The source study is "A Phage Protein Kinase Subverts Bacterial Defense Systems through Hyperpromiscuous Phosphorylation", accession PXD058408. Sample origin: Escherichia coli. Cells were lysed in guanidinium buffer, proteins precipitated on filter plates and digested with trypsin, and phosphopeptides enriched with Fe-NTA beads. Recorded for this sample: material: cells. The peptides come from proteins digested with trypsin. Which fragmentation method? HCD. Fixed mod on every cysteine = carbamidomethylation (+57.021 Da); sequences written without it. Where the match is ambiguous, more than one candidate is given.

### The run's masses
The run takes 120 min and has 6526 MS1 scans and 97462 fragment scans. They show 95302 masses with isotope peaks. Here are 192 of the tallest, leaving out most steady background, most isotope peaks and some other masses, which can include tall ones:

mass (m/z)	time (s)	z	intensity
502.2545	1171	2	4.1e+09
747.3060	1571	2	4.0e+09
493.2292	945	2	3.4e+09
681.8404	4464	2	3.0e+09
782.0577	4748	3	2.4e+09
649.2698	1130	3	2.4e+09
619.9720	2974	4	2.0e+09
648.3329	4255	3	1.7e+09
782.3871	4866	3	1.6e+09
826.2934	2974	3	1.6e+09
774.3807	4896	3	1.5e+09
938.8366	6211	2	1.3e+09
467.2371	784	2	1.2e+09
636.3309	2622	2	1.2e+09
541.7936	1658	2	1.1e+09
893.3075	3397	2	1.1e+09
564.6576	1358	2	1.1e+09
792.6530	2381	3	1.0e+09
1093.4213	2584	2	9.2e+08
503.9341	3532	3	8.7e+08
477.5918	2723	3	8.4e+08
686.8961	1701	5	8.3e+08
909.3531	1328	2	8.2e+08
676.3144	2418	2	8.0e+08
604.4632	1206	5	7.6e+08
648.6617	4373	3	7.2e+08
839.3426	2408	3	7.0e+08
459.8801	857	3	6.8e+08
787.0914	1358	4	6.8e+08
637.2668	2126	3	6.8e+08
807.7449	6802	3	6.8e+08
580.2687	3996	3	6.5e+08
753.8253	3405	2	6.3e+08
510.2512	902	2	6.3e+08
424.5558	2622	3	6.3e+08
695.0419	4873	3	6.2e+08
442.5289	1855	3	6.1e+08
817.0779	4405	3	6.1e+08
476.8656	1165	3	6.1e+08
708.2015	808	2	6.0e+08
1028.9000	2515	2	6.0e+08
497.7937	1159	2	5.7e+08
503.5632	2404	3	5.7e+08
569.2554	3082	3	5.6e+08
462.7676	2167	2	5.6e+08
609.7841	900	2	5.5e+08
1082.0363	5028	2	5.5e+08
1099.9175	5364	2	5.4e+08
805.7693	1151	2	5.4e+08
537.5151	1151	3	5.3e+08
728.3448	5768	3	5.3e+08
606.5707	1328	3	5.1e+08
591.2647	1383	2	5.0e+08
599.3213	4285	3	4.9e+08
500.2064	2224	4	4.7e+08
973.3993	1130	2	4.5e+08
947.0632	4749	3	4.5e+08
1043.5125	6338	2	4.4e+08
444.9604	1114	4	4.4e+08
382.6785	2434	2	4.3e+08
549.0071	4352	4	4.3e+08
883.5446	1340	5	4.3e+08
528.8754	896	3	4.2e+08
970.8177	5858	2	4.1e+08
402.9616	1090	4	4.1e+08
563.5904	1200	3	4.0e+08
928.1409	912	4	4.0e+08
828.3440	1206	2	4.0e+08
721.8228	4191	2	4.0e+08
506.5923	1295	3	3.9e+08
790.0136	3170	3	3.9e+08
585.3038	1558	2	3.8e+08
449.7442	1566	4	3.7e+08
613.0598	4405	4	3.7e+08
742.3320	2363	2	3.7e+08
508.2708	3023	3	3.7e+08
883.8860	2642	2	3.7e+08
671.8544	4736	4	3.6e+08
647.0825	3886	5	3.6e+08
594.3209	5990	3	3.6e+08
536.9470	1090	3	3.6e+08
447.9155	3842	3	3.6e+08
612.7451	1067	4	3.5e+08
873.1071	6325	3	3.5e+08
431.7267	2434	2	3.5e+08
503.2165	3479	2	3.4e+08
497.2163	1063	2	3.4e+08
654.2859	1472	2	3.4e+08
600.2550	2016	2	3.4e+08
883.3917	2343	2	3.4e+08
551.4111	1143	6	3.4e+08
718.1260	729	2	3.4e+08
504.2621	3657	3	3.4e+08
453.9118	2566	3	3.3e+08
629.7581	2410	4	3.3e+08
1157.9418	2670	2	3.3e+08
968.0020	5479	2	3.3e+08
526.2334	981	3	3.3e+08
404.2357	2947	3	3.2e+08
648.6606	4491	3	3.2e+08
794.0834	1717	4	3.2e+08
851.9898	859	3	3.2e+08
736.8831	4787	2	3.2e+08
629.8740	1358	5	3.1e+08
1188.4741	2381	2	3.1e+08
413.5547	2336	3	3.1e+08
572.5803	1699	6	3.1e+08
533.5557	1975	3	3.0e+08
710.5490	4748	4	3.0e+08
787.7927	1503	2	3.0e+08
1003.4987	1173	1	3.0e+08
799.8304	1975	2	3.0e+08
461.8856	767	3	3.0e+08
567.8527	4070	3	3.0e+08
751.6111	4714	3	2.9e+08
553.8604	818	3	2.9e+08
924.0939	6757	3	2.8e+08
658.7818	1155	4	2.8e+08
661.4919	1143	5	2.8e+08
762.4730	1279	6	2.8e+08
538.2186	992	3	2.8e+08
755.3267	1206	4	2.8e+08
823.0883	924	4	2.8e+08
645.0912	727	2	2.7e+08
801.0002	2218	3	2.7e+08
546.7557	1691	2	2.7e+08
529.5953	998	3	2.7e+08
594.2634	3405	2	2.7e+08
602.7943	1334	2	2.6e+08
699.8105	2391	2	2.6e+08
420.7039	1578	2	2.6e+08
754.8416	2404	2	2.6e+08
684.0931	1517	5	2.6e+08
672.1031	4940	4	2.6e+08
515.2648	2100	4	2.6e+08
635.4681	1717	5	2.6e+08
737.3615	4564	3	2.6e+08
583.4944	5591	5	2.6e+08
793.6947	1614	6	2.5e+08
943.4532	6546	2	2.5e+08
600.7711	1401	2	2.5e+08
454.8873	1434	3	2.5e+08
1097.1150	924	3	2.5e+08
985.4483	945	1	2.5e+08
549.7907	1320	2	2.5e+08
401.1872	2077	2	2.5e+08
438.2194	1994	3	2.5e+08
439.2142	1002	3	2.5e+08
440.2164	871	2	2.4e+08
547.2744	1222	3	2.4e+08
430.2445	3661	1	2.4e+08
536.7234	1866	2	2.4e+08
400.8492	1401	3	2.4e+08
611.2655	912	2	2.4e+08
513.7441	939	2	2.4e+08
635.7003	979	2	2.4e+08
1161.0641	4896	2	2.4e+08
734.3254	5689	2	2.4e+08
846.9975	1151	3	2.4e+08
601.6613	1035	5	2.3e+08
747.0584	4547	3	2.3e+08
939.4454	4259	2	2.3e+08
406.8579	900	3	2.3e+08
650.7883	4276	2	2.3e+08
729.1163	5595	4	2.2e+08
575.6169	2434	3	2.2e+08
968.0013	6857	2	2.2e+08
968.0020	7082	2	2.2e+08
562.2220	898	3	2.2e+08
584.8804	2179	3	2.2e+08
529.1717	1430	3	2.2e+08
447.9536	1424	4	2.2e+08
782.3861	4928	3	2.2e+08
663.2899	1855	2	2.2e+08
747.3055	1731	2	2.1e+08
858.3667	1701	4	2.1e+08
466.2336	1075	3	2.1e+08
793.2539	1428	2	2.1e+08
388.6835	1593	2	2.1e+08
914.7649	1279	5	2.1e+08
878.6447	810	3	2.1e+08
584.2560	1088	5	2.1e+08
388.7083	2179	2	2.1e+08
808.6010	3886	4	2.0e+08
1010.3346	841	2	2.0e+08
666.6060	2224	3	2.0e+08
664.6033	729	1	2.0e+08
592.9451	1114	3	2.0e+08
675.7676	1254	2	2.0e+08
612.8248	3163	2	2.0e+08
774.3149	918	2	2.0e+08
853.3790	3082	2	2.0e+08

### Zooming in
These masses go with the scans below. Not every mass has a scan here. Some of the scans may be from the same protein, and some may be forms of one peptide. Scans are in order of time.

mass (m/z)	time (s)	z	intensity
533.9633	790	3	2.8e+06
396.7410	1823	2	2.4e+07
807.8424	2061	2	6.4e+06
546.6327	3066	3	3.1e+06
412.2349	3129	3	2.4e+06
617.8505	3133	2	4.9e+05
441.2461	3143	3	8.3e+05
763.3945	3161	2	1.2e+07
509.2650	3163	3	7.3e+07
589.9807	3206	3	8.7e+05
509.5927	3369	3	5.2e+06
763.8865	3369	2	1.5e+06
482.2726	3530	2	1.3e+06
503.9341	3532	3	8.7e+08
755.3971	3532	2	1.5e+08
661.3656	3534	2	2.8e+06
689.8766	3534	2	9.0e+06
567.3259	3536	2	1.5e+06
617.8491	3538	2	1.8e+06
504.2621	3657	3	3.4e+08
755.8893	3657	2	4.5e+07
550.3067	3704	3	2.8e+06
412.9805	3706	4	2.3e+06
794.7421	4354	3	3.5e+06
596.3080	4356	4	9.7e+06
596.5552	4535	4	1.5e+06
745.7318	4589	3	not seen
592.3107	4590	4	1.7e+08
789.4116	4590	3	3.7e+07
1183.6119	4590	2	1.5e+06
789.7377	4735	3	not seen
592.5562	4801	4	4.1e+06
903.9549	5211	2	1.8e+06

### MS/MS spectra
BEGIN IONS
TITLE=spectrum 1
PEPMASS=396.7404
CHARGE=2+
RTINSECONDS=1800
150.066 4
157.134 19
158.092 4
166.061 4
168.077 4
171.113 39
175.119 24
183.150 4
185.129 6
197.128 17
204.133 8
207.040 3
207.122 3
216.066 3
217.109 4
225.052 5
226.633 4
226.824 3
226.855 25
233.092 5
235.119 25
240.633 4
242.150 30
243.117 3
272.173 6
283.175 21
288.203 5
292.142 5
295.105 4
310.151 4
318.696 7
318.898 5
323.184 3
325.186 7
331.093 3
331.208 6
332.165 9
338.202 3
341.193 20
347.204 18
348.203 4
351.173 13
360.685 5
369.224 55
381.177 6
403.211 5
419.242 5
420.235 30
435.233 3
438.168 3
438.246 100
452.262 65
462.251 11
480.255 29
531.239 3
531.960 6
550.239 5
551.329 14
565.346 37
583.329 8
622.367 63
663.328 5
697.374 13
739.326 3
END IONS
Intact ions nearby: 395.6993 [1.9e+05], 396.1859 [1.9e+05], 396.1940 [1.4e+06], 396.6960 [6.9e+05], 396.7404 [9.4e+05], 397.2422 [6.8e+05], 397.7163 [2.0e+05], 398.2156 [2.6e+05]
Best candidate: GIAIPHGK - 0.98
Fragment assignments: {"438.25": "y4+", "622.37": "y6+", "171.11": "b2+", "242.15": "b3+", "420.24": "y4-H2O+", "341.19": "y3+", "551.33": "y5+", "204.13": "y2+", "419.24": "internal AIPH", "292.14": "internal PHG", "348.20": "internal IPH", "323.18": "y3-H2O+"}

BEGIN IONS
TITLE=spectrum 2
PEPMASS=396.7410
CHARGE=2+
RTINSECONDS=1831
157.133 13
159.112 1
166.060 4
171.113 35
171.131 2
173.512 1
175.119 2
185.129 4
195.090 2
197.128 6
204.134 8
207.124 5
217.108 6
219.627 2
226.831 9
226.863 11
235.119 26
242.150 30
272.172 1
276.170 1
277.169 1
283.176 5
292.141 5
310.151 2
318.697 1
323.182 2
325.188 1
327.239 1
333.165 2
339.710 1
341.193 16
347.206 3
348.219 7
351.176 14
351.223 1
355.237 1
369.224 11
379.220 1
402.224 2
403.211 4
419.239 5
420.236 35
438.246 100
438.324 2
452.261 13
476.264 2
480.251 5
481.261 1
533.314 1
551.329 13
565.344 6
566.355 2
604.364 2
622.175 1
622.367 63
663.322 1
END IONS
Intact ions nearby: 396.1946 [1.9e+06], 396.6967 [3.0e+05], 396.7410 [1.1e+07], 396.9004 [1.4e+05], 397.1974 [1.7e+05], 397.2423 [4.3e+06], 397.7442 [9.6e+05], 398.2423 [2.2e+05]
Same precursor as scan 1. The peaks in common include scan 1's b2+, b3+, y2+, y3+, y4+, y5+ and y6+.
Best candidate: GIAIPHGK - 0.98
Fragment assignments: {"438.25": "y4+", "622.37": "y6+", "420.24": "y4-H2O+", "171.11": "b2+", "242.15": "b3+", "235.12": "internal PH", "341.19": "y3+", "157.13": "internal IA-CO", "551.33": "y5+", "204.13": "y2+", "207.12": "internal PH-CO", "419.24": "internal AIPH", "292.14": "internal PHG", "185.13": "internal IA", "323.18": "y3-H2O+", "219.63": "y4++", "327.24": "a4+", "276.17": "y5++", "355.24": "b4+"}

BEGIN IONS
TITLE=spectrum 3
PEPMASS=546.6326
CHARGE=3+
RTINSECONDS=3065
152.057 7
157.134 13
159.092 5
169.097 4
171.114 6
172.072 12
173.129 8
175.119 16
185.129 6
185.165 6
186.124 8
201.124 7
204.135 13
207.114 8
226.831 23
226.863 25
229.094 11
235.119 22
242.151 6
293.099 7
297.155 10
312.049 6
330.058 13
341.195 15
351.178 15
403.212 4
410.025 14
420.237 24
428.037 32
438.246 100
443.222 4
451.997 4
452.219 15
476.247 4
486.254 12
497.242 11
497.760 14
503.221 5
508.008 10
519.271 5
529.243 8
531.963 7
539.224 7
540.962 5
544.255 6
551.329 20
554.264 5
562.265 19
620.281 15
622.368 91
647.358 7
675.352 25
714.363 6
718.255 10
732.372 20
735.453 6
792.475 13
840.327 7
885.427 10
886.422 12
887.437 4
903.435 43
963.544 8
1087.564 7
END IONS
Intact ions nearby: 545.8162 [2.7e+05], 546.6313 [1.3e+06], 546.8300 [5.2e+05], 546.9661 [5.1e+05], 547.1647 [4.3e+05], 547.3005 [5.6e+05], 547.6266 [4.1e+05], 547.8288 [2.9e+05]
Against scan 2, the neutral mass is about 845.41 Da heavier. Recurring here: that scan's y2+, y3+, y4+, y5+ and y6+. Shifted by that mass: scan 2's b3+ to 1087.56 (b12+ here).
Best candidate: KMGSTGIGNGIAIPHGK - 0.99
Fragment assignments: {"438.25": "y4+", "622.37": "y6+", "903.44": "b10+", "675.35": "b7+", "420.24": "y4-H2O+", "235.12": "internal PH", "551.33": "y5+", "732.37": "b8+", "562.27": "b6+", "452.22": "b10++", "341.20": "y3+", "792.48": "y8+", "204.14": "y2+", "157.13": "internal IA-CO", "886.42": "b10-NH3+", "172.07": "internal GN", "229.09": "internal GNG", "885.43": "b10-H2O+", "963.54": "y10+", "186.12": "y2-H2O+", "1087.56": "b12+", "647.36": "a7+", "185.13": "internal IA", "735.45": "y7+", "171.11": "internal GI", "714.36": "b8-H2O+", "544.26": "b6-H2O+", "242.15": "internal GIA", "540.96": "precursor-NH3+++", "443.22": "b10-H2O++"}

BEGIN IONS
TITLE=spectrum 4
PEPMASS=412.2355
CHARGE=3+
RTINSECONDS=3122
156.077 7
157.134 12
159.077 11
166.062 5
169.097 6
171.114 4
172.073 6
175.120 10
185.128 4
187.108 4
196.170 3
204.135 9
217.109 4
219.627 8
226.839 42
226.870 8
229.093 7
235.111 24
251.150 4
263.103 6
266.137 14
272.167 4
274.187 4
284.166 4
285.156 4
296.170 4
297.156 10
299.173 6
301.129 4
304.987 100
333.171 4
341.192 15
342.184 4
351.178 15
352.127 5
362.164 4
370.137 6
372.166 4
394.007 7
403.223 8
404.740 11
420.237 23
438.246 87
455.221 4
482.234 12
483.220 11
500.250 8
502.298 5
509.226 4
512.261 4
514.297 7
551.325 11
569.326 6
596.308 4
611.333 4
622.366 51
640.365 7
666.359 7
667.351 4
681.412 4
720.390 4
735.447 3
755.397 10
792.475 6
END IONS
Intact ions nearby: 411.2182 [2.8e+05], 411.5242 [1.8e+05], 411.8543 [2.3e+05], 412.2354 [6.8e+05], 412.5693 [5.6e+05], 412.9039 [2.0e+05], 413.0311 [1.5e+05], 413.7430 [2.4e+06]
Against scan 3, this peptide measures about 403.19 Da lighter. Recurring here: that scan's y2+, y3+, y4+, y5+, y6+, y7+ and y8+. Shifted by that mass: that scan's b6+ to 159.08 (b2+ here), b10+ to 500.25 (b6+ here).
Best candidate: TGIGNGIAIPHGK - 0.99
Fragment assignments: {"438.25": "y4+", "622.37": "y6+", "420.24": "y4-H2O+", "341.19": "y3+", "482.23": "b6-H2O+", "159.08": "b2+", "551.33": "y5+", "483.22": "b6-NH3+", "204.14": "y2+", "219.63": "y4++", "500.25": "b6+", "666.36": "b8-H2O+", "229.09": "internal GNG", "792.48": "y8+", "667.35": "b8-NH3+", "596.31": "b7-NH3+", "285.16": "internal IGN", "187.11": "y2-NH3+", "735.45": "y7+"}

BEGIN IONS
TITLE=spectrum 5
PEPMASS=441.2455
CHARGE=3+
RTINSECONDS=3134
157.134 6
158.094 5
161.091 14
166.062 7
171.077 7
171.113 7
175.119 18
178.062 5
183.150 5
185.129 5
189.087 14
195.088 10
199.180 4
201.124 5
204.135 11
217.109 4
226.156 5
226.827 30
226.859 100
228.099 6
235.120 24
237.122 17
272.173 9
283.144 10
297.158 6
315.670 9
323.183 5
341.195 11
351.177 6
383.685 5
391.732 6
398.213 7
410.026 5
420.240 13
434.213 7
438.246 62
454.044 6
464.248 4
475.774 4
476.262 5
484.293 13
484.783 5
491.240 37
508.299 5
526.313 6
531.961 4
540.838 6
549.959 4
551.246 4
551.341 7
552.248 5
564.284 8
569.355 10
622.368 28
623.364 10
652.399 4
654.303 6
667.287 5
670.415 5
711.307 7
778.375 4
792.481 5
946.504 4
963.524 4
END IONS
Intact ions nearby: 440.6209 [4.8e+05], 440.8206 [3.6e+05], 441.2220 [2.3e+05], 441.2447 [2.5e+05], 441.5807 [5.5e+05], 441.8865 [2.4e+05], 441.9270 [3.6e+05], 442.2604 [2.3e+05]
Compared with scan 4, this peptide measures about 87.03 Da heavier. Recurring here: that scan's y2+, y3+, y4+, y6+ and y8+.
Best candidate: STGIGNGIAIPHGK - 0.99
Fragment assignments: {"438.25": "y4+", "622.37": "y6+", "161.09": "a2+", "189.09": "b2+", "420.24": "y4-H2O+", "204.14": "y2+", "341.20": "y3+", "171.08": "b2-H2O+", "551.34": "y5+", "228.10": "b3-H2O+", "323.18": "y3-H2O+", "792.48": "y8+", "946.50": "y10-NH3+", "963.52": "y10+"}

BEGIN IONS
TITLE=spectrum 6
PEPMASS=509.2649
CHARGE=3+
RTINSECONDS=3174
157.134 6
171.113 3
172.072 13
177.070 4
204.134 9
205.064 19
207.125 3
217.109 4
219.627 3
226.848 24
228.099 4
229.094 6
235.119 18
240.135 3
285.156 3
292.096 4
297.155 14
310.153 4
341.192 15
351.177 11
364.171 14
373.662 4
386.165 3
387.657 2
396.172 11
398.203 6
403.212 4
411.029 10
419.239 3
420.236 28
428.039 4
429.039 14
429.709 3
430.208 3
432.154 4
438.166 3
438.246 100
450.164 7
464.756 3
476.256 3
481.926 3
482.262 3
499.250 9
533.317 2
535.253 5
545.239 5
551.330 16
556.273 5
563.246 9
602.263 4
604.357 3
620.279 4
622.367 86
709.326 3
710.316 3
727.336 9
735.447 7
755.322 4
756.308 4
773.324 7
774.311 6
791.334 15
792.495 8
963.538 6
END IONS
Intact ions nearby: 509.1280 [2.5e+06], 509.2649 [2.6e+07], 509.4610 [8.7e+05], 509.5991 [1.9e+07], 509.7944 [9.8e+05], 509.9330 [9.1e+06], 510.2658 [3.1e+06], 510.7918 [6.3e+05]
Against scan 3, the neutral mass is about 112.10 Da lighter. Shared peaks include scan 3's y2+, y3+, y4+, y5+, y6+, y7+ and y10+. Shifted by that mass: that scan's b6+ to 450.16 (b5+ here), b7+ to 563.25 (b6+ here), b10+ to 791.33 (b9+ here).
Best candidate: M[Oxidation]GSTGIGNGIAIPHGK - 0.99
Fragment assignments: {"438.25": "y4+", "622.37": "y6+", "420.24": "y4-H2O+", "205.06": "b2+", "235.12": "internal PH", "551.33": "y5+", "791.33": "b9+", "341.19": "y3+", "172.07": "internal GN", "499.25": "b6-CH4SO+", "204.13": "y2+", "727.34": "b9-CH4SO+", "563.25": "b6+", "735.45": "y7+", "450.16": "b5+", "773.32": "b9-H2O+", "774.31": "b9-NH3+", "229.09": "internal GNG", "963.54": "y10+", "545.24": "b6-H2O+", "535.25": "a6+", "556.27": "b7-CH4SO+", "292.10": "b3+", "432.15": "b5-H2O+", "602.26": "b7-H2O+", "228.10": "b3-CH4SO+", "177.07": "a2+", "419.24": "internal AIPH", "207.13": "internal PH-CO", "219.63": "y4++", "171.11": "internal GI", "386.17": "b5-CH4SO+", "285.16": "internal IGN"}

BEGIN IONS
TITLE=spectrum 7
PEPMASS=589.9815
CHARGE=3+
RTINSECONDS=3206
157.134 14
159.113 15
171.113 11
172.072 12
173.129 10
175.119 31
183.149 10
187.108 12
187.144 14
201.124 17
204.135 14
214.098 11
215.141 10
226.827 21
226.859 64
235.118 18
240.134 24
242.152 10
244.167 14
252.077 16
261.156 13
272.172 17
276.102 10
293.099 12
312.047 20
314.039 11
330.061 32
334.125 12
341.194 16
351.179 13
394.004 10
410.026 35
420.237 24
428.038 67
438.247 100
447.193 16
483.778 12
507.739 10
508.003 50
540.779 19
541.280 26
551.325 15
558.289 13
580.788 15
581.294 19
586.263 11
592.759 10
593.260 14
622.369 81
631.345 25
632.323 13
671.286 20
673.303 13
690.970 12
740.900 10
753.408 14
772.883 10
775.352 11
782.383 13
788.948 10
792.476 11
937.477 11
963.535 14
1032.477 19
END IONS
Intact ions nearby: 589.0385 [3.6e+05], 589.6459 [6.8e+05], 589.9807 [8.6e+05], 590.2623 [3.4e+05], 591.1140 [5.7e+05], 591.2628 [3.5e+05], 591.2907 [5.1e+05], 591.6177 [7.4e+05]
Best candidate: EKMGSTGIGNGIAIPHGK as its M+1 isotope - 0.90
Fragment assignments: {"438.25": "y4+", "622.37": "y6+", "240.13": "b2-H2O+", "420.24": "y4-H2O+", "1032.48": "b11+", "341.19": "y3+", "551.33": "y5+", "963.54": "y10+", "204.14": "y2+", "673.30": "b7-H2O+", "187.11": "y2-NH3+", "792.48": "y8+", "242.15": "internal GIA", "276.10": "internal MGS", "507.74": "b11-H2O++"}

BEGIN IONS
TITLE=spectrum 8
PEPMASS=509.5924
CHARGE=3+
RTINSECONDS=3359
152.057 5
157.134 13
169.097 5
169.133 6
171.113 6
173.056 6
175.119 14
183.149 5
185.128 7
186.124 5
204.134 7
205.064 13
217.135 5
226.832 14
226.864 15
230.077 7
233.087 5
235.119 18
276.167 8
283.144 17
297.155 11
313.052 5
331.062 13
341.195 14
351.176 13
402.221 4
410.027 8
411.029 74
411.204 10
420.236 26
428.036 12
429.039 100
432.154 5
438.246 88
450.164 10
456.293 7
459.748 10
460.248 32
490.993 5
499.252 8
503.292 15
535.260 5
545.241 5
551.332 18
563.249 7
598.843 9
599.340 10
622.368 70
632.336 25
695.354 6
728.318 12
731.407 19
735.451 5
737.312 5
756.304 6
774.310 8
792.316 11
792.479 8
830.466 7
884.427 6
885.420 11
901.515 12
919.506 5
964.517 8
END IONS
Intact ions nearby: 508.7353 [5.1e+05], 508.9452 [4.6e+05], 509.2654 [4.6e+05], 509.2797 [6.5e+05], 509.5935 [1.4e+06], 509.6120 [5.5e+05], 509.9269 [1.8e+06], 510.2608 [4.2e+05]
Against scan 6, this peptide measures about 0.98 Da heavier. Shared peaks include that scan's b5+, b6+, y2+, y3+, y4+, y5+, y6+ and y7+. Moved by the same mass: scan 6's b9+ to 792.32, y10+ to 964.52.
Best candidate: M[Oxidation]GSTGIGN[Deamidated]GIAIPHGK - 0.95
Fragment assignments: {"438.25": "y4+", "622.37": "y6+", "420.24": "y4-H2O+", "551.33": "y5+", "341.20": "y3+", "205.06": "b2+", "728.32": "b9-CH4SO+", "792.32": "b9+", "450.16": "b5+", "276.17": "y5++", "499.25": "b6-CH4SO+", "774.31": "b9-H2O+", "792.48": "y8+", "964.52": "y10+", "204.13": "y2+", "563.25": "b6+", "230.08": "internal GN[Deamidated]G", "735.45": "y7+", "186.12": "y2-H2O+", "432.15": "b5-H2O+", "545.24": "b6-H2O+"}

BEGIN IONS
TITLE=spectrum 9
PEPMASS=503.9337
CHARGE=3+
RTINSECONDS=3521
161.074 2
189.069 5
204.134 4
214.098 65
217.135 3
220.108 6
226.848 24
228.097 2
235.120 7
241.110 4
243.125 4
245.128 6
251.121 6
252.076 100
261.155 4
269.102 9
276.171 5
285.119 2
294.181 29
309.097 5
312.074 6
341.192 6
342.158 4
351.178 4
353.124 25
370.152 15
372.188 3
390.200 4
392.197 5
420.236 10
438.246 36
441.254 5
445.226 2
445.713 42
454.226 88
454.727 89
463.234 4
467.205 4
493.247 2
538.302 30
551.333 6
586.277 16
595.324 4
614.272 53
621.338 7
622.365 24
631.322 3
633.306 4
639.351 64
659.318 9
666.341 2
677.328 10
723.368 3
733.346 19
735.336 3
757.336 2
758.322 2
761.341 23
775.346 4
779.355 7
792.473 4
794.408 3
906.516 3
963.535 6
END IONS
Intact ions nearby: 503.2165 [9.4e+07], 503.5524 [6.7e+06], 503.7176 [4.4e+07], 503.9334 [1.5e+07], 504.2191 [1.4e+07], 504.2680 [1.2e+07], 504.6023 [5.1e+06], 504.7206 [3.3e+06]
Compared with scan 6, this peptide measures about 15.99 Da lighter. Shared peaks include scan 6's y2+, y3+, y4+, y5+, y6+ and y10+. Shifted by that mass: scan 6's b2+ to 189.07, b9+ to 775.35.
Best candidate: MGSTGIGNGIAIPHGK - 0.90
Fragment assignments: {"438.25": "y4+", "622.37": "y6+", "420.24": "y4-H2O+", "963.54": "y10+", "341.19": "y3+", "551.33": "y5+", "189.07": "b2+", "276.17": "y5++", "204.13": "y2+", "792.47": "y8+", "775.35": "b9+", "906.52": "y9+", "757.34": "b9-H2O+", "161.07": "a2+", "758.32": "b9-NH3+"}

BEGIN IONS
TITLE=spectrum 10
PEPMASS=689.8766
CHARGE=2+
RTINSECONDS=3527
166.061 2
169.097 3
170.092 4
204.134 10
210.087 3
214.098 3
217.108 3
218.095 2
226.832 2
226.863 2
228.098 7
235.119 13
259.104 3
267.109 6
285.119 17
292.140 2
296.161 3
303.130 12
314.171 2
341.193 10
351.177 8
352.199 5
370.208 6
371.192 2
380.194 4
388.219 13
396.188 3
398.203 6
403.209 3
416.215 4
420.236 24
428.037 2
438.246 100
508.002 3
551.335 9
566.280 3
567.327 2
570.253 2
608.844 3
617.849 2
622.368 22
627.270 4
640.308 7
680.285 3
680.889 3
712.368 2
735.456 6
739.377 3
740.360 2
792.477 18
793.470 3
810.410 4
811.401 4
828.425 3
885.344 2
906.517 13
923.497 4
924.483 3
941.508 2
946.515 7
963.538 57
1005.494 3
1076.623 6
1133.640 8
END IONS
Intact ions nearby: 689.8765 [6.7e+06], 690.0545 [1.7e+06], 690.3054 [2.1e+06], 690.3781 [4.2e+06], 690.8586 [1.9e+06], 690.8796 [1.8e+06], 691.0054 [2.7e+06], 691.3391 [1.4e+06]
Compared with scan 5, this peptide measures about 57.02 Da heavier. Shared peaks include that scan's y2+, y3+, y4+, y5+, y6+, y8+ and y10+.
Best candidate: GSTGIGNGIAIPHGK - 0.99
Fragment assignments: {"438.25": "y4+", "963.54": "y10+", "420.24": "y4-H2O+", "622.37": "y6+", "792.48": "y8+", "285.12": "b4-H2O+", "388.22": "a5+", "906.52": "y9+", "235.12": "internal PH", "303.13": "b4+", "204.13": "y2+", "341.19": "y3+", "551.34": "y5+", "1133.64": "y12+", "946.52": "y10-NH3+", "228.10": "b3-H2O+", "398.20": "b5-H2O+", "735.46": "y7+", "1076.62": "y11+", "810.41": "b10-H2O+", "416.22": "b5+", "923.50": "b11-H2O+", "627.27": "b8-NH3+", "811.40": "b10-NH3+", "608.84": "y13-H2O++", "828.43": "b10+", "739.38": "b9-H2O+", "924.48": "b11-NH3+", "567.33": "y12++", "740.36": "b9-NH3+", "941.51": "b11+", "617.85": "y13++", "570.25": "b7-NH3+", "292.14": "internal PHG"}

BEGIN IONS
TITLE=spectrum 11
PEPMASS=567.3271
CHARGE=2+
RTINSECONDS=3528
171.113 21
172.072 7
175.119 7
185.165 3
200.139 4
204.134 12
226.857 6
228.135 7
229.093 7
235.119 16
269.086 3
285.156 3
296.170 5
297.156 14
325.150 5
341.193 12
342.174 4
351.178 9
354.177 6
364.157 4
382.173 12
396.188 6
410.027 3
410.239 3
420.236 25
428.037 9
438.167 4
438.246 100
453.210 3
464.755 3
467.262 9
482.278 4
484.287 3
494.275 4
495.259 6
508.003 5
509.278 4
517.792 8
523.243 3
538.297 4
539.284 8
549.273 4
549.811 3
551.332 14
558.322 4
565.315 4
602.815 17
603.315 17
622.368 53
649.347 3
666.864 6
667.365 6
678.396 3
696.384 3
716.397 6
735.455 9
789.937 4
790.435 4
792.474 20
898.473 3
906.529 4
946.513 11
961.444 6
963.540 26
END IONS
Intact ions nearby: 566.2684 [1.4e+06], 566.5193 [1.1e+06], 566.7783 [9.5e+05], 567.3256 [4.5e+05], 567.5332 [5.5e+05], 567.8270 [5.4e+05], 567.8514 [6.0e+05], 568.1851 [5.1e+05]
Relative to scan 4, this peptide measures about 101.05 Da lighter. Shared peaks include scan 4's y2+, y3+, y4+, y5+, y6+, y7+ and y8+.
Best candidate: GIGNGIAIPHGK - 0.99
Fragment assignments: {"438.25": "y4+", "622.37": "y6+", "963.54": "y10+", "420.24": "y4-H2O+", "171.11": "b2+", "792.47": "y8+", "235.12": "internal PH", "551.33": "y5+", "382.17": "b5-NH3+", "341.19": "y3+", "204.13": "y2+", "946.51": "y10-NH3+", "735.46": "y7+", "228.14": "b3+", "229.09": "internal GNG", "172.07": "internal GN", "495.26": "b6-NH3+", "325.15": "b4-NH3+", "906.53": "y9+", "342.17": "b4+", "558.32": "precursor-H2O++", "494.28": "b11++", "200.14": "a3+", "482.28": "y10++", "565.32": "b7-H2O+", "678.40": "b8-H2O+", "285.16": "internal IGN"}

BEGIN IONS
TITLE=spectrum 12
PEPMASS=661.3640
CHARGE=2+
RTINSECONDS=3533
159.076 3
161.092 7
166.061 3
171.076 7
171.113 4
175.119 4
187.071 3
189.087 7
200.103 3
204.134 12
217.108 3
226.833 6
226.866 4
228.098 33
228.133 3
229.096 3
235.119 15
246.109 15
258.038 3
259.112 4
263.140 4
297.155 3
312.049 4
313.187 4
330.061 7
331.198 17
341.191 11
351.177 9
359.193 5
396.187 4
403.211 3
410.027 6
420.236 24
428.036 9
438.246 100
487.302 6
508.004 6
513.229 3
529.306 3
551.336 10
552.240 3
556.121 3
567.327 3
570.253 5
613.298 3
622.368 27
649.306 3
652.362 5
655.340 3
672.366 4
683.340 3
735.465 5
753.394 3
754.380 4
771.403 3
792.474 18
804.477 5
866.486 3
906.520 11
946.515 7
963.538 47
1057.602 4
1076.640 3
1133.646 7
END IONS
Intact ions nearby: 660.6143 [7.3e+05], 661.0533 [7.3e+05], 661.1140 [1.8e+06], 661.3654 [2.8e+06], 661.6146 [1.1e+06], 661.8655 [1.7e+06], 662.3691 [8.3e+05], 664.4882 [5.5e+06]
The same neutral mass as scan 5, in a different charge state, but 7 min later. Recurring here: that scan's b2+, y2+, y3+, y4+, y5+, y6+, y8+ and y10+.
Best candidate: STGIGNGIAIPHGK - 0.99
Fragment assignments: {"438.25": "y4+", "963.54": "y10+", "228.10": "b3-H2O+", "622.37": "y6+", "420.24": "y4-H2O+", "792.47": "y8+", "331.20": "a4+", "235.12": "internal PH", "246.11": "b3+", "204.13": "y2+", "341.19": "y3+", "906.52": "y9+", "551.34": "y5+", "946.52": "y10-NH3+", "1133.65": "y12+", "189.09": "b2+", "171.08": "b2-H2O+", "161.09": "a2+", "652.36": "precursor-H2O++", "570.25": "b7-NH3+", "359.19": "b4+", "171.11": "internal GI", "754.38": "b9-NH3+", "753.39": "b9-H2O+", "771.40": "b9+", "159.08": "internal TG", "228.13": "internal GIG", "866.49": "b10-H2O+", "567.33": "y12++", "513.23": "b6-NH3+", "683.34": "b8-NH3+"}

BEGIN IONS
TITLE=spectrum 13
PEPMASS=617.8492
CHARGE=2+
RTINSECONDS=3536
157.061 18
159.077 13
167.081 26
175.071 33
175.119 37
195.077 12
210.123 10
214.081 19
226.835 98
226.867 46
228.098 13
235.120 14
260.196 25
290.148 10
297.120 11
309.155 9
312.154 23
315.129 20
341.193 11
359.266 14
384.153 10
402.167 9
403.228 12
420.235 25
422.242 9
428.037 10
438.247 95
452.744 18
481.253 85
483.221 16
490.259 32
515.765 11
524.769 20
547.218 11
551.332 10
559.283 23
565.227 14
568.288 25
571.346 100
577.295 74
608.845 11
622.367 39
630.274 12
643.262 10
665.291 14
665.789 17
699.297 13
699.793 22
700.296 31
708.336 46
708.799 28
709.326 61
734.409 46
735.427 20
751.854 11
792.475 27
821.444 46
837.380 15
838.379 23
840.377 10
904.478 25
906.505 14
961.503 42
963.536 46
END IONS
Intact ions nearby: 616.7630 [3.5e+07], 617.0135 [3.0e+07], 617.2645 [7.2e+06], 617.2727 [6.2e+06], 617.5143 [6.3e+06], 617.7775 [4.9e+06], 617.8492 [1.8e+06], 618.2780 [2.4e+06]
Same neutral mass as scan 4, at another charge, but 7 min later. Recurring here: scan 4's b2+, y3+, y4+, y5+, y6+ and y8+.
Best candidate: TGIGNGIAIPHGK - 0.99
Fragment assignments: {"438.25": "y4+", "963.54": "y10+", "622.37": "y6+", "792.48": "y8+", "420.24": "y4-H2O+", "483.22": "b6-NH3+", "906.51": "y9+", "159.08": "b2+", "341.19": "y3+", "608.85": "precursor-H2O++", "551.33": "y5+"}

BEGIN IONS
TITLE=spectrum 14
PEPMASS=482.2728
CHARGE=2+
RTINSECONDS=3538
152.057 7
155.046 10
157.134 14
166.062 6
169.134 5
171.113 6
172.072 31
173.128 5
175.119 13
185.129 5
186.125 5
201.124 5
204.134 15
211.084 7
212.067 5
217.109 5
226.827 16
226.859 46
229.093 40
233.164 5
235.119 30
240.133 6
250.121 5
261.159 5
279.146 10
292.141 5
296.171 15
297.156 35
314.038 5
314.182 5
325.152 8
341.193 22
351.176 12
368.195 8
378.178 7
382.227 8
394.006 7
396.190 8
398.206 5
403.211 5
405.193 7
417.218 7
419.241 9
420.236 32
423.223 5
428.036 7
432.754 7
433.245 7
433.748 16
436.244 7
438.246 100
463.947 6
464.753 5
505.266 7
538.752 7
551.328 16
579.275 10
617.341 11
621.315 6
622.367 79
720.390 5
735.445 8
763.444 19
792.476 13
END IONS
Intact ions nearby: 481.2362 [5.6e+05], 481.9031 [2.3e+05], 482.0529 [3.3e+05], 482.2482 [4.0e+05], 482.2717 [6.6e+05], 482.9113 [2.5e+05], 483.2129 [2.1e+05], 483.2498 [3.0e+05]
Compared with scan 11, the neutral mass is about 170.11 Da lighter. Recurring here: scan 11's y2+, y3+, y4+, y5+, y6+, y7+ and y8+. Shifted by that mass: scan 11's b4+ to 172.07 (b2+ here).
Best candidate: GNGIAIPHGK - 0.99
Fragment assignments: {"438.25": "y4+", "622.37": "y6+", "229.09": "b3+", "420.24": "y4-H2O+", "172.07": "b2+", "235.12": "internal PH", "341.19": "y3+", "551.33": "y5+", "204.13": "y2+", "157.13": "internal IA-CO", "792.48": "y8+", "155.05": "b2-NH3+", "419.24": "internal AIPH", "325.15": "b4-NH3+", "396.19": "b5-NH3+", "735.45": "y7+", "211.08": "b3-H2O+", "171.11": "internal GI", "292.14": "internal PHG", "186.13": "y2-H2O+", "185.13": "internal IA", "212.07": "b3-NH3+"}

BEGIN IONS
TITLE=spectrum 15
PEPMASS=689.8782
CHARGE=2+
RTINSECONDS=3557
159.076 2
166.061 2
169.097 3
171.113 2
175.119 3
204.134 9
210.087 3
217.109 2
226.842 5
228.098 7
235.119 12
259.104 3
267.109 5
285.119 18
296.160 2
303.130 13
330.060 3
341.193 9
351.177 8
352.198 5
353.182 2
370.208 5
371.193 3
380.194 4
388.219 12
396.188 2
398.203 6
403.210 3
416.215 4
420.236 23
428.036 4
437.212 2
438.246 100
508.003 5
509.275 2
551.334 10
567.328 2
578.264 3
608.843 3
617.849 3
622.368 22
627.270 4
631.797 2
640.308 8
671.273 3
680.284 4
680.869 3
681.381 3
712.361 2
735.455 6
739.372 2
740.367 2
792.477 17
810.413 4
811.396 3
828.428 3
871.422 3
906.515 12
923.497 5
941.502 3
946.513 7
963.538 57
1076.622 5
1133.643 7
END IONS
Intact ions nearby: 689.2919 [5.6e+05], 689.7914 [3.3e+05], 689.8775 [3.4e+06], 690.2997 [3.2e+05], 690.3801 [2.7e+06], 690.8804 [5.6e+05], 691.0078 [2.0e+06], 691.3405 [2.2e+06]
Same precursor as scan 10. Recurring here: scan 10's y7+, y8+, y9+, y10+, y11+, y12+, y12++ and y13++.
Best candidate: GSTGIGNGIAIPHGK - 0.99
Fragment assignments: {"438.25": "y4+", "963.54": "y10+", "420.24": "y4-H2O+", "622.37": "y6+", "285.12": "b4-H2O+", "792.48": "y8+", "303.13": "b4+", "906.52": "y9+", "235.12": "internal PH", "388.22": "a5+", "551.33": "y5+", "341.19": "y3+", "204.13": "y2+", "946.51": "y10-NH3+", "1133.64": "y12+", "228.10": "b3-H2O+", "398.20": "b5-H2O+", "735.46": "y7+", "1076.62": "y11+", "923.50": "b11-H2O+", "810.41": "b10-H2O+", "416.22": "b5+", "627.27": "b8-NH3+", "811.40": "b10-NH3+", "828.43": "b10+", "608.84": "y13-H2O++", "680.87": "precursor-H2O++", "941.50": "b11+", "617.85": "y13++", "739.37": "b9-H2O+", "567.33": "y12++", "171.11": "internal GI", "740.37": "b9-NH3+", "159.08": "internal TG"}

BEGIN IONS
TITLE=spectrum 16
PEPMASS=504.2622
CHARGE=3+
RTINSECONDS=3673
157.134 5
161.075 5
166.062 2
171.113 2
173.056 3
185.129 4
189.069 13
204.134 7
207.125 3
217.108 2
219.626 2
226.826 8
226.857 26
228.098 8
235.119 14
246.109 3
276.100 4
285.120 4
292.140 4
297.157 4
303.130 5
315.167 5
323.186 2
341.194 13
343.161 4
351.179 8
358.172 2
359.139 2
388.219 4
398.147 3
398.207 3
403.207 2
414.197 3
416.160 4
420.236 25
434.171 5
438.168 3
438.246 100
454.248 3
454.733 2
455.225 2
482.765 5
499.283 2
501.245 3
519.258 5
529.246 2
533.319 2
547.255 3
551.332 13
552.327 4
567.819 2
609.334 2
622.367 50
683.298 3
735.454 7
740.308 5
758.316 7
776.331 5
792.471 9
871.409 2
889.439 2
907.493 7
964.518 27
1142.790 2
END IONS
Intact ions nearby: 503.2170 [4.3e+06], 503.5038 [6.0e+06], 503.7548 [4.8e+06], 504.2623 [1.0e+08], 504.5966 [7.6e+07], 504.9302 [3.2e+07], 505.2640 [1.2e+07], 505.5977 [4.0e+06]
Against scan 9, the neutral mass is about 0.99 Da heavier. Recurring here: scan 9's b2+, y2+, y3+, y4+, y5+, y6+ and y8+. Moved by the same mass: scan 9's b9+ to 776.33, y9+ to 907.49, y10+ to 964.52.
Best candidate: MGSTGIGN[Deamidated]GIAIPHGK - 0.99
Fragment assignments: {"438.25": "y4+", "622.37": "y6+", "964.52": "y10+", "420.24": "y4-H2O+", "235.12": "internal PH", "189.07": "b2+", "551.33": "y5+", "341.19": "y3+", "792.47": "y8+", "228.10": "internal GST-H2O", "907.49": "y9+", "204.13": "y2+", "735.45": "y7+", "758.32": "b9-H2O+", "303.13": "internal GSTG", "776.33": "b9+", "434.17": "b5+", "157.13": "internal IA-CO", "161.08": "a2+", "519.26": "a6+", "482.77": "y10++", "416.16": "b5-H2O+", "276.10": "b3+", "388.22": "y8-NH3++", "185.13": "internal IA", "292.14": "internal PHG", "343.16": "internal GIGN[Deamidated]", "207.13": "internal PH-CO", "173.06": "internal GN[Deamidated]", "246.11": "internal GST", "454.25": "y9++", "547.26": "b6+", "529.25": "b6-H2O+", "609.33": "y13-H2O++", "871.41": "b10-H2O+", "219.63": "y4++", "567.82": "y12++", "171.11": "internal GI", "359.14": "b4-H2O+"}

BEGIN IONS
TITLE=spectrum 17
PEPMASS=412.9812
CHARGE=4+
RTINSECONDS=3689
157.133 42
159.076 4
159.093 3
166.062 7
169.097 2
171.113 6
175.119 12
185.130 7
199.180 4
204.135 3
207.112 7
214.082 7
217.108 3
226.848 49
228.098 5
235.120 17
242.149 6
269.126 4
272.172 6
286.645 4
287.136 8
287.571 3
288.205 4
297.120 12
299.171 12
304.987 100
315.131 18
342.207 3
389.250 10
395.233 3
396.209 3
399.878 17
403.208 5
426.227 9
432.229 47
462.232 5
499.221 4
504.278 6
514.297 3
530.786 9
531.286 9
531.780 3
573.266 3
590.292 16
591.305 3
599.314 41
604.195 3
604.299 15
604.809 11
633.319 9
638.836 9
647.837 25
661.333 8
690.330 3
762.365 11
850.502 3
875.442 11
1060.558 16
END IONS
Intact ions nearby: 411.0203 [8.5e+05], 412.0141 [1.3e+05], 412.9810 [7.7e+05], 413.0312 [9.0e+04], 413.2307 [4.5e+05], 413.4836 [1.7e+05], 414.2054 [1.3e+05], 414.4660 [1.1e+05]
Relative to scan 2, the neutral mass is about 856.43 Da heavier. Recurring here: that scan's b2+ and b3+. Shifted by that mass, divided by the ion's charge: that scan's y2+ to 1060.56 (y9+ here), y4++ to 647.84 (y11++ here).
Best candidate: GIAIPHGKLEEDTLR - 0.99
Fragment assignments: {"432.23": "y11+++", "599.31": "y10++", "647.84": "y11++", "399.88": "y10+++", "1060.56": "y9+", "175.12": "y1+", "762.37": "y6+", "875.44": "y7+", "389.25": "y3+", "531.29": "y9++ M+1", "633.32": "y5+", "638.84": "y11-H2O++", "530.79": "y9++", "504.28": "y4+", "171.11": "b2+", "242.15": "b3+", "288.21": "y2+"}

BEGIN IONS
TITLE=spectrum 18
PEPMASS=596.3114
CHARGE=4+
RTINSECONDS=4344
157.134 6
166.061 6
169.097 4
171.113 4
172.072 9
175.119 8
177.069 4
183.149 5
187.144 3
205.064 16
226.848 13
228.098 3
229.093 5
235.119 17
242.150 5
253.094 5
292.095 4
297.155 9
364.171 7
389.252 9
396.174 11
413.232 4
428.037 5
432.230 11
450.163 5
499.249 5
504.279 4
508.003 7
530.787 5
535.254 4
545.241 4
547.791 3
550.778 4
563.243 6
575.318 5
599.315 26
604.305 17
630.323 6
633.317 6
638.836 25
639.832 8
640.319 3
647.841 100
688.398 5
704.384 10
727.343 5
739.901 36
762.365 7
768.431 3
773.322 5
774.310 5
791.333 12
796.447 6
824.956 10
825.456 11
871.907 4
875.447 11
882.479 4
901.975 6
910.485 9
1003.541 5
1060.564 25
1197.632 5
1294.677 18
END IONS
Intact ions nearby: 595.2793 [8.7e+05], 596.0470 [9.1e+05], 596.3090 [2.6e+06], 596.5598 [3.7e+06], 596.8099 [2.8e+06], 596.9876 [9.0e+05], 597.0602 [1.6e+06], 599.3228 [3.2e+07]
Against scan 6, this peptide measures about 856.44 Da heavier. Recurring here: scan 6's b2+, b3+, b5+, b6+ and b9+. Moved by the same mass, divided by the ion's charge: scan 6's y2+ to 1060.56 (y9+ here), y3+ to 1197.63 (y10+ here), y4+ to 1294.68 (y11+ here), y4++ to 647.84 (y11++ here).
Best candidate: M[Oxidation]GSTGIGNGIAIPHGKLEEDTLR - 0.99
Fragment assignments: {"647.84": "y11++", "739.90": "y13++", "599.32": "y10++", "1060.56": "y9+", "638.84": "y11-H2O++", "1294.68": "y11+", "235.12": "internal PH", "205.06": "b2+", "791.33": "b9+", "432.23": "y11+++", "825.46": "y15++ M+1", "875.45": "y7+", "704.38": "y12++", "824.96": "y15++", "389.25": "y3+", "910.49": "y17++", "172.07": "internal GN", "175.12": "y1+", "762.37": "y6+", "901.98": "y17-NH3++", "563.24": "b6+", "796.45": "y14++", "633.32": "y5+", "773.32": "b9-H2O+", "1197.63": "y10+", "1003.54": "y8+", "242.15": "internal GIA", "450.16": "b5+", "229.09": "internal GNG", "774.31": "b9-NH3+", "530.79": "y9++", "499.25": "b6-CH4SO+", "171.11": "internal GI", "177.07": "a2+", "292.10": "b3+", "504.28": "y4+", "545.24": "b6-H2O+", "535.25": "a6+", "228.10": "b3-CH4SO+"}

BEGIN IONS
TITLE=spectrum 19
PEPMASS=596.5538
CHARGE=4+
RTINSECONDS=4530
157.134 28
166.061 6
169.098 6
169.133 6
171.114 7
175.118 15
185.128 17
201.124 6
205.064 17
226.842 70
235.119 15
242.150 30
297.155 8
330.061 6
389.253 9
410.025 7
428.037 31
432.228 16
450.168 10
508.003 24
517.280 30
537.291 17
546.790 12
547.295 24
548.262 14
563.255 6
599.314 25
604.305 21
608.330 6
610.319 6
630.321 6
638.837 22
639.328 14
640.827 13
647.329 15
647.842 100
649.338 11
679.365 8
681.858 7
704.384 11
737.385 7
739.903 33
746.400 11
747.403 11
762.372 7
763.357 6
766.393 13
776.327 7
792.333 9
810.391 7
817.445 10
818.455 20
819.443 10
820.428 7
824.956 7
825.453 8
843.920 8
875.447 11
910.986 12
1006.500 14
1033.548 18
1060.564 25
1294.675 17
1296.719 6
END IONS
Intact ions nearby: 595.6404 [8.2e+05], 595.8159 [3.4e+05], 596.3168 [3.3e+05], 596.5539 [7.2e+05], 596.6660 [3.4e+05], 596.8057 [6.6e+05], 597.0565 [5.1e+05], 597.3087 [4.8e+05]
Against scan 18, this peptide measures about 0.97 Da heavier. The peaks in common include that scan's y9+, y10++, y11+, y11++, y11+++, y12++, y13++ and y15++. Moved by the same mass, divided by the ion's charge: that scan's y17++ to 910.99.
Best candidate: M[Oxidation]GSTGIGN[Deamidated]GIAIPHGKLEEDTLR - 0.95
Fragment assignments: {"647.84": "y11++", "739.90": "y13++", "242.15": "internal GIA", "599.31": "y10++", "1060.56": "y9+", "638.84": "y11-H2O++", "205.06": "b2+", "1294.68": "y11+", "432.23": "y11+++", "175.12": "y1+", "639.33": "y11-NH3++", "910.99": "y17++", "875.45": "y7+", "704.38": "y12++", "450.17": "b5+", "389.25": "y3+", "825.45": "y15++ M+1", "762.37": "y6+", "824.96": "y15++", "563.26": "b6+"}

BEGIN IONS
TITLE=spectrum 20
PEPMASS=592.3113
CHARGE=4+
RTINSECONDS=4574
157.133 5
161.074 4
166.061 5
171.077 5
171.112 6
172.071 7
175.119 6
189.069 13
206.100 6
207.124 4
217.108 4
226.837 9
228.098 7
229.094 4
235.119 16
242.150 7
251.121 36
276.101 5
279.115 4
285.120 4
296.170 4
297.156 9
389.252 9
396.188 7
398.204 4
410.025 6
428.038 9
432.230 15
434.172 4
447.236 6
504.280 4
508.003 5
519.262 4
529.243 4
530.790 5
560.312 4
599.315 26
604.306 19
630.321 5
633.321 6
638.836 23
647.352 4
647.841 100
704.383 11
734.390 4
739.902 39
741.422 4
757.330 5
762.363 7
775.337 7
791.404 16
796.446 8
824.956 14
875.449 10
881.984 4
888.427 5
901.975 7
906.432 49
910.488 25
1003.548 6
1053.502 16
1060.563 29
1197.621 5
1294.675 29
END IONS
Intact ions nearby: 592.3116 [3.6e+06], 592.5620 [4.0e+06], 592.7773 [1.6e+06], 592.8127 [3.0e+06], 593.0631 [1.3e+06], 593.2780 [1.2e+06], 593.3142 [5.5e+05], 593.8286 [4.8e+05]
Compared with scan 18, this peptide measures about 16.00 Da lighter. The peaks in common include scan 18's y11+, y11++, y11+++, y12++, y13++, y14++, y15++ and y17++. Shifted by that mass: that scan's b2+ to 189.07, b3+ to 276.10, b5+ to 434.17, b9+ to 775.34.
Best candidate: MGSTGIGNGIAIPHGKLEEDTLR - 0.99
Fragment assignments: {"647.84": "y11++", "739.90": "y13++", "1060.56": "y9+", "1294.68": "y11+", "599.32": "y10++", "910.49": "y17++", "638.84": "y11-H2O++", "235.12": "internal PH", "432.23": "y11+++", "824.96": "y15++", "189.07": "b2+", "704.38": "y12++", "875.45": "y7+", "389.25": "y3+", "796.45": "y14++", "762.36": "y6+", "775.34": "b9+", "242.15": "internal GIA", "172.07": "internal GN", "901.98": "y17-NH3++", "633.32": "y5+", "175.12": "y1+", "171.11": "internal GI", "1003.55": "y8+", "276.10": "b3+", "757.33": "b9-H2O+", "530.79": "y9++", "1197.62": "y10+", "888.43": "b10+", "504.28": "y4+", "229.09": "internal GNG", "161.07": "a2+", "881.98": "y16++", "434.17": "b5+", "529.24": "b6-H2O+", "207.12": "internal PH-CO"}
Apparently also in the isolation window: MFDGSSIGGWK (2+, m/z 592.78): b2+ 279.12, y4+ 447.24, y6+ 647.35, y8+ 791.40, y9+ 906.43, y10+ 1053.50

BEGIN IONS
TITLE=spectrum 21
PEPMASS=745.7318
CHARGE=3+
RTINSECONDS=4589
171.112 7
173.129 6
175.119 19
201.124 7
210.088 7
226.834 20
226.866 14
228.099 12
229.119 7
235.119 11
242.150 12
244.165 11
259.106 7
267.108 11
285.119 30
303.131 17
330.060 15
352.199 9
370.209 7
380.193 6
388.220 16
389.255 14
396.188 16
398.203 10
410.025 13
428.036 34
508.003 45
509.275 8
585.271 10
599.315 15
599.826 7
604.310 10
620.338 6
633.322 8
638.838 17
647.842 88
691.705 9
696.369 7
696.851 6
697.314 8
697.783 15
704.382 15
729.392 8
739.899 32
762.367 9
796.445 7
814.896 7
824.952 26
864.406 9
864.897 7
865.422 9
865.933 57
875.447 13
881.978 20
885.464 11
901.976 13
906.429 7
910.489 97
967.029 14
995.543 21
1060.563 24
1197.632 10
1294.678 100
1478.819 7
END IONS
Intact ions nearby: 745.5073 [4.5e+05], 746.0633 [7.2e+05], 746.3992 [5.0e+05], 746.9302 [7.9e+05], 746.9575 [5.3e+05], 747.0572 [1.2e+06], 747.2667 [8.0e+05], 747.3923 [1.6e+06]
Relative to scan 20, the neutral mass is about 131.04 Da lighter. Recurring here: scan 20's y11+, y11++, y12++, y13++, y14++, y15++, y16++ and y17++. Shifted by that mass: that scan's b5+ to 303.13 (b4+ here).
Best candidate: GSTGIGNGIAIPHGKLEEDTLR - 0.99
Fragment assignments: {"1294.68": "y11+", "910.49": "y17++", "647.84": "y11++", "739.90": "y13++", "285.12": "b4-H2O+", "824.95": "y15++", "1060.56": "y9+", "995.54": "y19++", "881.98": "y16++", "175.12": "y1+", "638.84": "y11-H2O++", "303.13": "b4+", "599.32": "y10++", "704.38": "y12++", "967.03": "y18++", "389.26": "y3+", "875.45": "y7+", "901.98": "y17-NH3++", "228.10": "b3-H2O+", "242.15": "internal GIA", "235.12": "internal PH", "1197.63": "y10+", "398.20": "b5-H2O+", "762.37": "y6+", "633.32": "y5+", "796.45": "y14++", "171.11": "internal GI"}

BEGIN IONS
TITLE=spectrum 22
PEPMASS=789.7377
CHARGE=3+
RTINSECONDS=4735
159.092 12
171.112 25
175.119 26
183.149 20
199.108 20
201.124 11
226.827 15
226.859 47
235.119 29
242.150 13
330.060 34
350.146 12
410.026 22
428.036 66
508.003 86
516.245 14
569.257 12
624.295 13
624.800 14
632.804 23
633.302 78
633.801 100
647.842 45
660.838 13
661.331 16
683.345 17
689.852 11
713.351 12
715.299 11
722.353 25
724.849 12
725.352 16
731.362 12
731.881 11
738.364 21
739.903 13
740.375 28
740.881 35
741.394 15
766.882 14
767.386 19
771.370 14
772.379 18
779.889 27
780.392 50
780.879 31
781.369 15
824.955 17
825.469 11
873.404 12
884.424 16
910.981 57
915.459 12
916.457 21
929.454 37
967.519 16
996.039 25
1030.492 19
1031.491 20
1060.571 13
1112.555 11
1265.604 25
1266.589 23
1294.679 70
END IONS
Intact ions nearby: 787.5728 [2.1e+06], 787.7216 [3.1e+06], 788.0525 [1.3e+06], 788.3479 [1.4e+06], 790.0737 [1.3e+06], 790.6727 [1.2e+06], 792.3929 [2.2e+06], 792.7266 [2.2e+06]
Against scan 20, the neutral mass is about 0.98 Da heavier. Recurring here: scan 20's y1+, y9+, y11+, y11++, y13++ and y15++. Shifted by that mass, divided by the ion's charge: scan 20's y17++ to 910.98.
Best candidate: MGSTGIGN[Deamidated]GIAIPHGKLEEDTLR - 0.90
Fragment assignments: {"1294.68": "y11+", "910.98": "y17++", "647.84": "y11++", "175.12": "y1+", "996.04": "y19++", "738.36": "b16-NH3++", "1031.49": "b21-H2O++", "824.96": "y15++", "967.52": "y18++", "739.90": "y13++", "1060.57": "y9+", "242.15": "internal GIA"}

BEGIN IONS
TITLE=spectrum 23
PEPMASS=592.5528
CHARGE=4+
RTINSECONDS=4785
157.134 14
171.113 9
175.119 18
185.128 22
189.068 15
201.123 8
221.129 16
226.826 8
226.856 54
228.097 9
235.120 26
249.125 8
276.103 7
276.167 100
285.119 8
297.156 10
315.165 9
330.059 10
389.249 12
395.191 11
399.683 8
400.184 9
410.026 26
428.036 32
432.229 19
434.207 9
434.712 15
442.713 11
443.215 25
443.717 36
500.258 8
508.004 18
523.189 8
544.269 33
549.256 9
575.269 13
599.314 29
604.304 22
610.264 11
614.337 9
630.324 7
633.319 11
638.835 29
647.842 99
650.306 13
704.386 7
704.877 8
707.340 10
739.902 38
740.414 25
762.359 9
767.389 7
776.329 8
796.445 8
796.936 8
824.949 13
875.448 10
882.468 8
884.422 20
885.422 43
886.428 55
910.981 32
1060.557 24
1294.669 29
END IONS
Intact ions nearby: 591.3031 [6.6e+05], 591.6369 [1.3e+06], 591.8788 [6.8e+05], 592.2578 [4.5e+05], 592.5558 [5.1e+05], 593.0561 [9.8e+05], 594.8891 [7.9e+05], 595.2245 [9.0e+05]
The same neutral mass as scan 22, in a different charge state. The peaks in common include that scan's y1+, y9+, y11+, y11++, y13++, y15++ and y17++.
Best candidate: MGSTGIGN[Deamidated]GIAIPHGKLEEDTLR - 0.98
Fragment assignments: {"647.84": "y11++", "739.90": "y13++", "910.98": "y17++", "599.31": "y10++", "1294.67": "y11+", "638.84": "y11-H2O++", "1060.56": "y9+", "432.23": "y11+++", "175.12": "y1+", "189.07": "b2+", "824.95": "y15++", "389.25": "y3+", "633.32": "y5+", "875.45": "y7+", "762.36": "y6+", "776.33": "b9+", "796.45": "y14++", "882.47": "y16++", "704.39": "y12++", "276.10": "b3+"}

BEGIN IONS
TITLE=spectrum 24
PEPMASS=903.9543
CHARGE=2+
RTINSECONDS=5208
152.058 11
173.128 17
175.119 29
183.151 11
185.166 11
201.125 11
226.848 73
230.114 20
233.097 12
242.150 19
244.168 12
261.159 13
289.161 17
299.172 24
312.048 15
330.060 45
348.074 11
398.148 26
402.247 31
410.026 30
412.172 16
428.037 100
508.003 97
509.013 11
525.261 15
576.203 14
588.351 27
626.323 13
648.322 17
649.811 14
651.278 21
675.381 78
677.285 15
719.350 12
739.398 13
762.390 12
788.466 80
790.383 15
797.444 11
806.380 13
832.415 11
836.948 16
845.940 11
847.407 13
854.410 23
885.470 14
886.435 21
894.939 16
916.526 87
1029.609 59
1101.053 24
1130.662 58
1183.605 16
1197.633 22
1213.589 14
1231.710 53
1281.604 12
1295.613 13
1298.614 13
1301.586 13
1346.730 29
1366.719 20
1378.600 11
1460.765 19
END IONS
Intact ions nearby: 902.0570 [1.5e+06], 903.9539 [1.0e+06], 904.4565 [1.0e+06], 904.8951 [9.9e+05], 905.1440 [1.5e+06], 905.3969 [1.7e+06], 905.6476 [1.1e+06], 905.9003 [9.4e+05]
Best candidate: MTNNDTTLQLSSVLNR - 0.99
Fragment assignments: {"916.53": "y8+", "788.47": "y7+", "675.38": "y6+", "1029.61": "y9+", "1130.66": "y10+", "1231.71": "y11+", "402.25": "y3+", "175.12": "y1+", "1346.73": "y12+", "588.35": "y5+", "1460.77": "y13+", "289.16": "y2+", "894.94": "precursor-H2O++", "576.20": "b5+", "233.10": "b2+"}

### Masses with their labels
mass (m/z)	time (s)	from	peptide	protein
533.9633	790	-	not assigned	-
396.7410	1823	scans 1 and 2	GIAIPHGK	ptsN
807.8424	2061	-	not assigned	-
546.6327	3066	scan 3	KMGSTGIGNGIAIPHGK	ptsN
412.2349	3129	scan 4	TGIGNGIAIPHGK	ptsN
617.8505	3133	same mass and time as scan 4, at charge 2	TGIGNGIAIPHGK	ptsN
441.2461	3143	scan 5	STGIGNGIAIPHGK	ptsN
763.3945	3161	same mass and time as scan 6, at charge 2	M[Oxidation]GSTGIGNGIAIPHGK	ptsN
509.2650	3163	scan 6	M[Oxidation]GSTGIGNGIAIPHGK	ptsN
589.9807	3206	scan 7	EKMGSTGIGNGIAIPHGK as its M+1 isotope	ptsN
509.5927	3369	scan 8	M[Oxidation]GSTGIGN[Deamidated]GIAIPHGK	ptsN
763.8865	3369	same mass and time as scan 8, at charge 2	M[Oxidation]GSTGIGN[Deamidated]GIAIPHGK	ptsN
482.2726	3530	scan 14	GNGIAIPHGK	ptsN
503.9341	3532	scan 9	MGSTGIGNGIAIPHGK	ptsN
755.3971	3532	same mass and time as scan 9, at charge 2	MGSTGIGNGIAIPHGK	ptsN
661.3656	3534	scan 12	STGIGNGIAIPHGK	ptsN
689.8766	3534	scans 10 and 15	GSTGIGNGIAIPHGK	ptsN
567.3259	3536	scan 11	GIGNGIAIPHGK	ptsN
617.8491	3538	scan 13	TGIGNGIAIPHGK	ptsN
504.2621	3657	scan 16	MGSTGIGN[Deamidated]GIAIPHGK	ptsN
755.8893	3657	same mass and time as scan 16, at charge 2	MGSTGIGN[Deamidated]GIAIPHGK	ptsN
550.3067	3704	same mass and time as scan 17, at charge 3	GIAIPHGKLEEDTLR	ptsN
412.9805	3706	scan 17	GIAIPHGKLEEDTLR	ptsN
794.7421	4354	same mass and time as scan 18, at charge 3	M[Oxidation]GSTGIGNGIAIPHGKLEEDTLR	ptsN
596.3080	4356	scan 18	M[Oxidation]GSTGIGNGIAIPHGKLEEDTLR	ptsN
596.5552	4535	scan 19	M[Oxidation]GSTGIGN[Deamidated]GIAIPHGKLEEDTLR	ptsN
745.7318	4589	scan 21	GSTGIGNGIAIPHGKLEEDTLR	ptsN
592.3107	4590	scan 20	MGSTGIGNGIAIPHGKLEEDTLR	ptsN
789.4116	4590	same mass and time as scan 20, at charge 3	MGSTGIGNGIAIPHGKLEEDTLR	ptsN
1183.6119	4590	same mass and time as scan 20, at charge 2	MGSTGIGNGIAIPHGKLEEDTLR	ptsN
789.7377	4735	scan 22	MGSTGIGN[Deamidated]GIAIPHGKLEEDTLR	ptsN
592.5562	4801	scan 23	MGSTGIGN[Deamidated]GIAIPHGKLEEDTLR	ptsN
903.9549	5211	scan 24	MTNNDTTLQLSSVLNR	ptsN

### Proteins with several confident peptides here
- Scans 1, 2, 3, 4, 5, 6, 7, 8, 9, 10, 11, 12, 13, 14, 15, 16, 17, 18, 19, 20, 21, 22, 23 and 24: 13 peptides of Nitrogen regulatory protein (ptsN, P69829). These scans cover residues 1-16 and 58-82 of its 163 residues.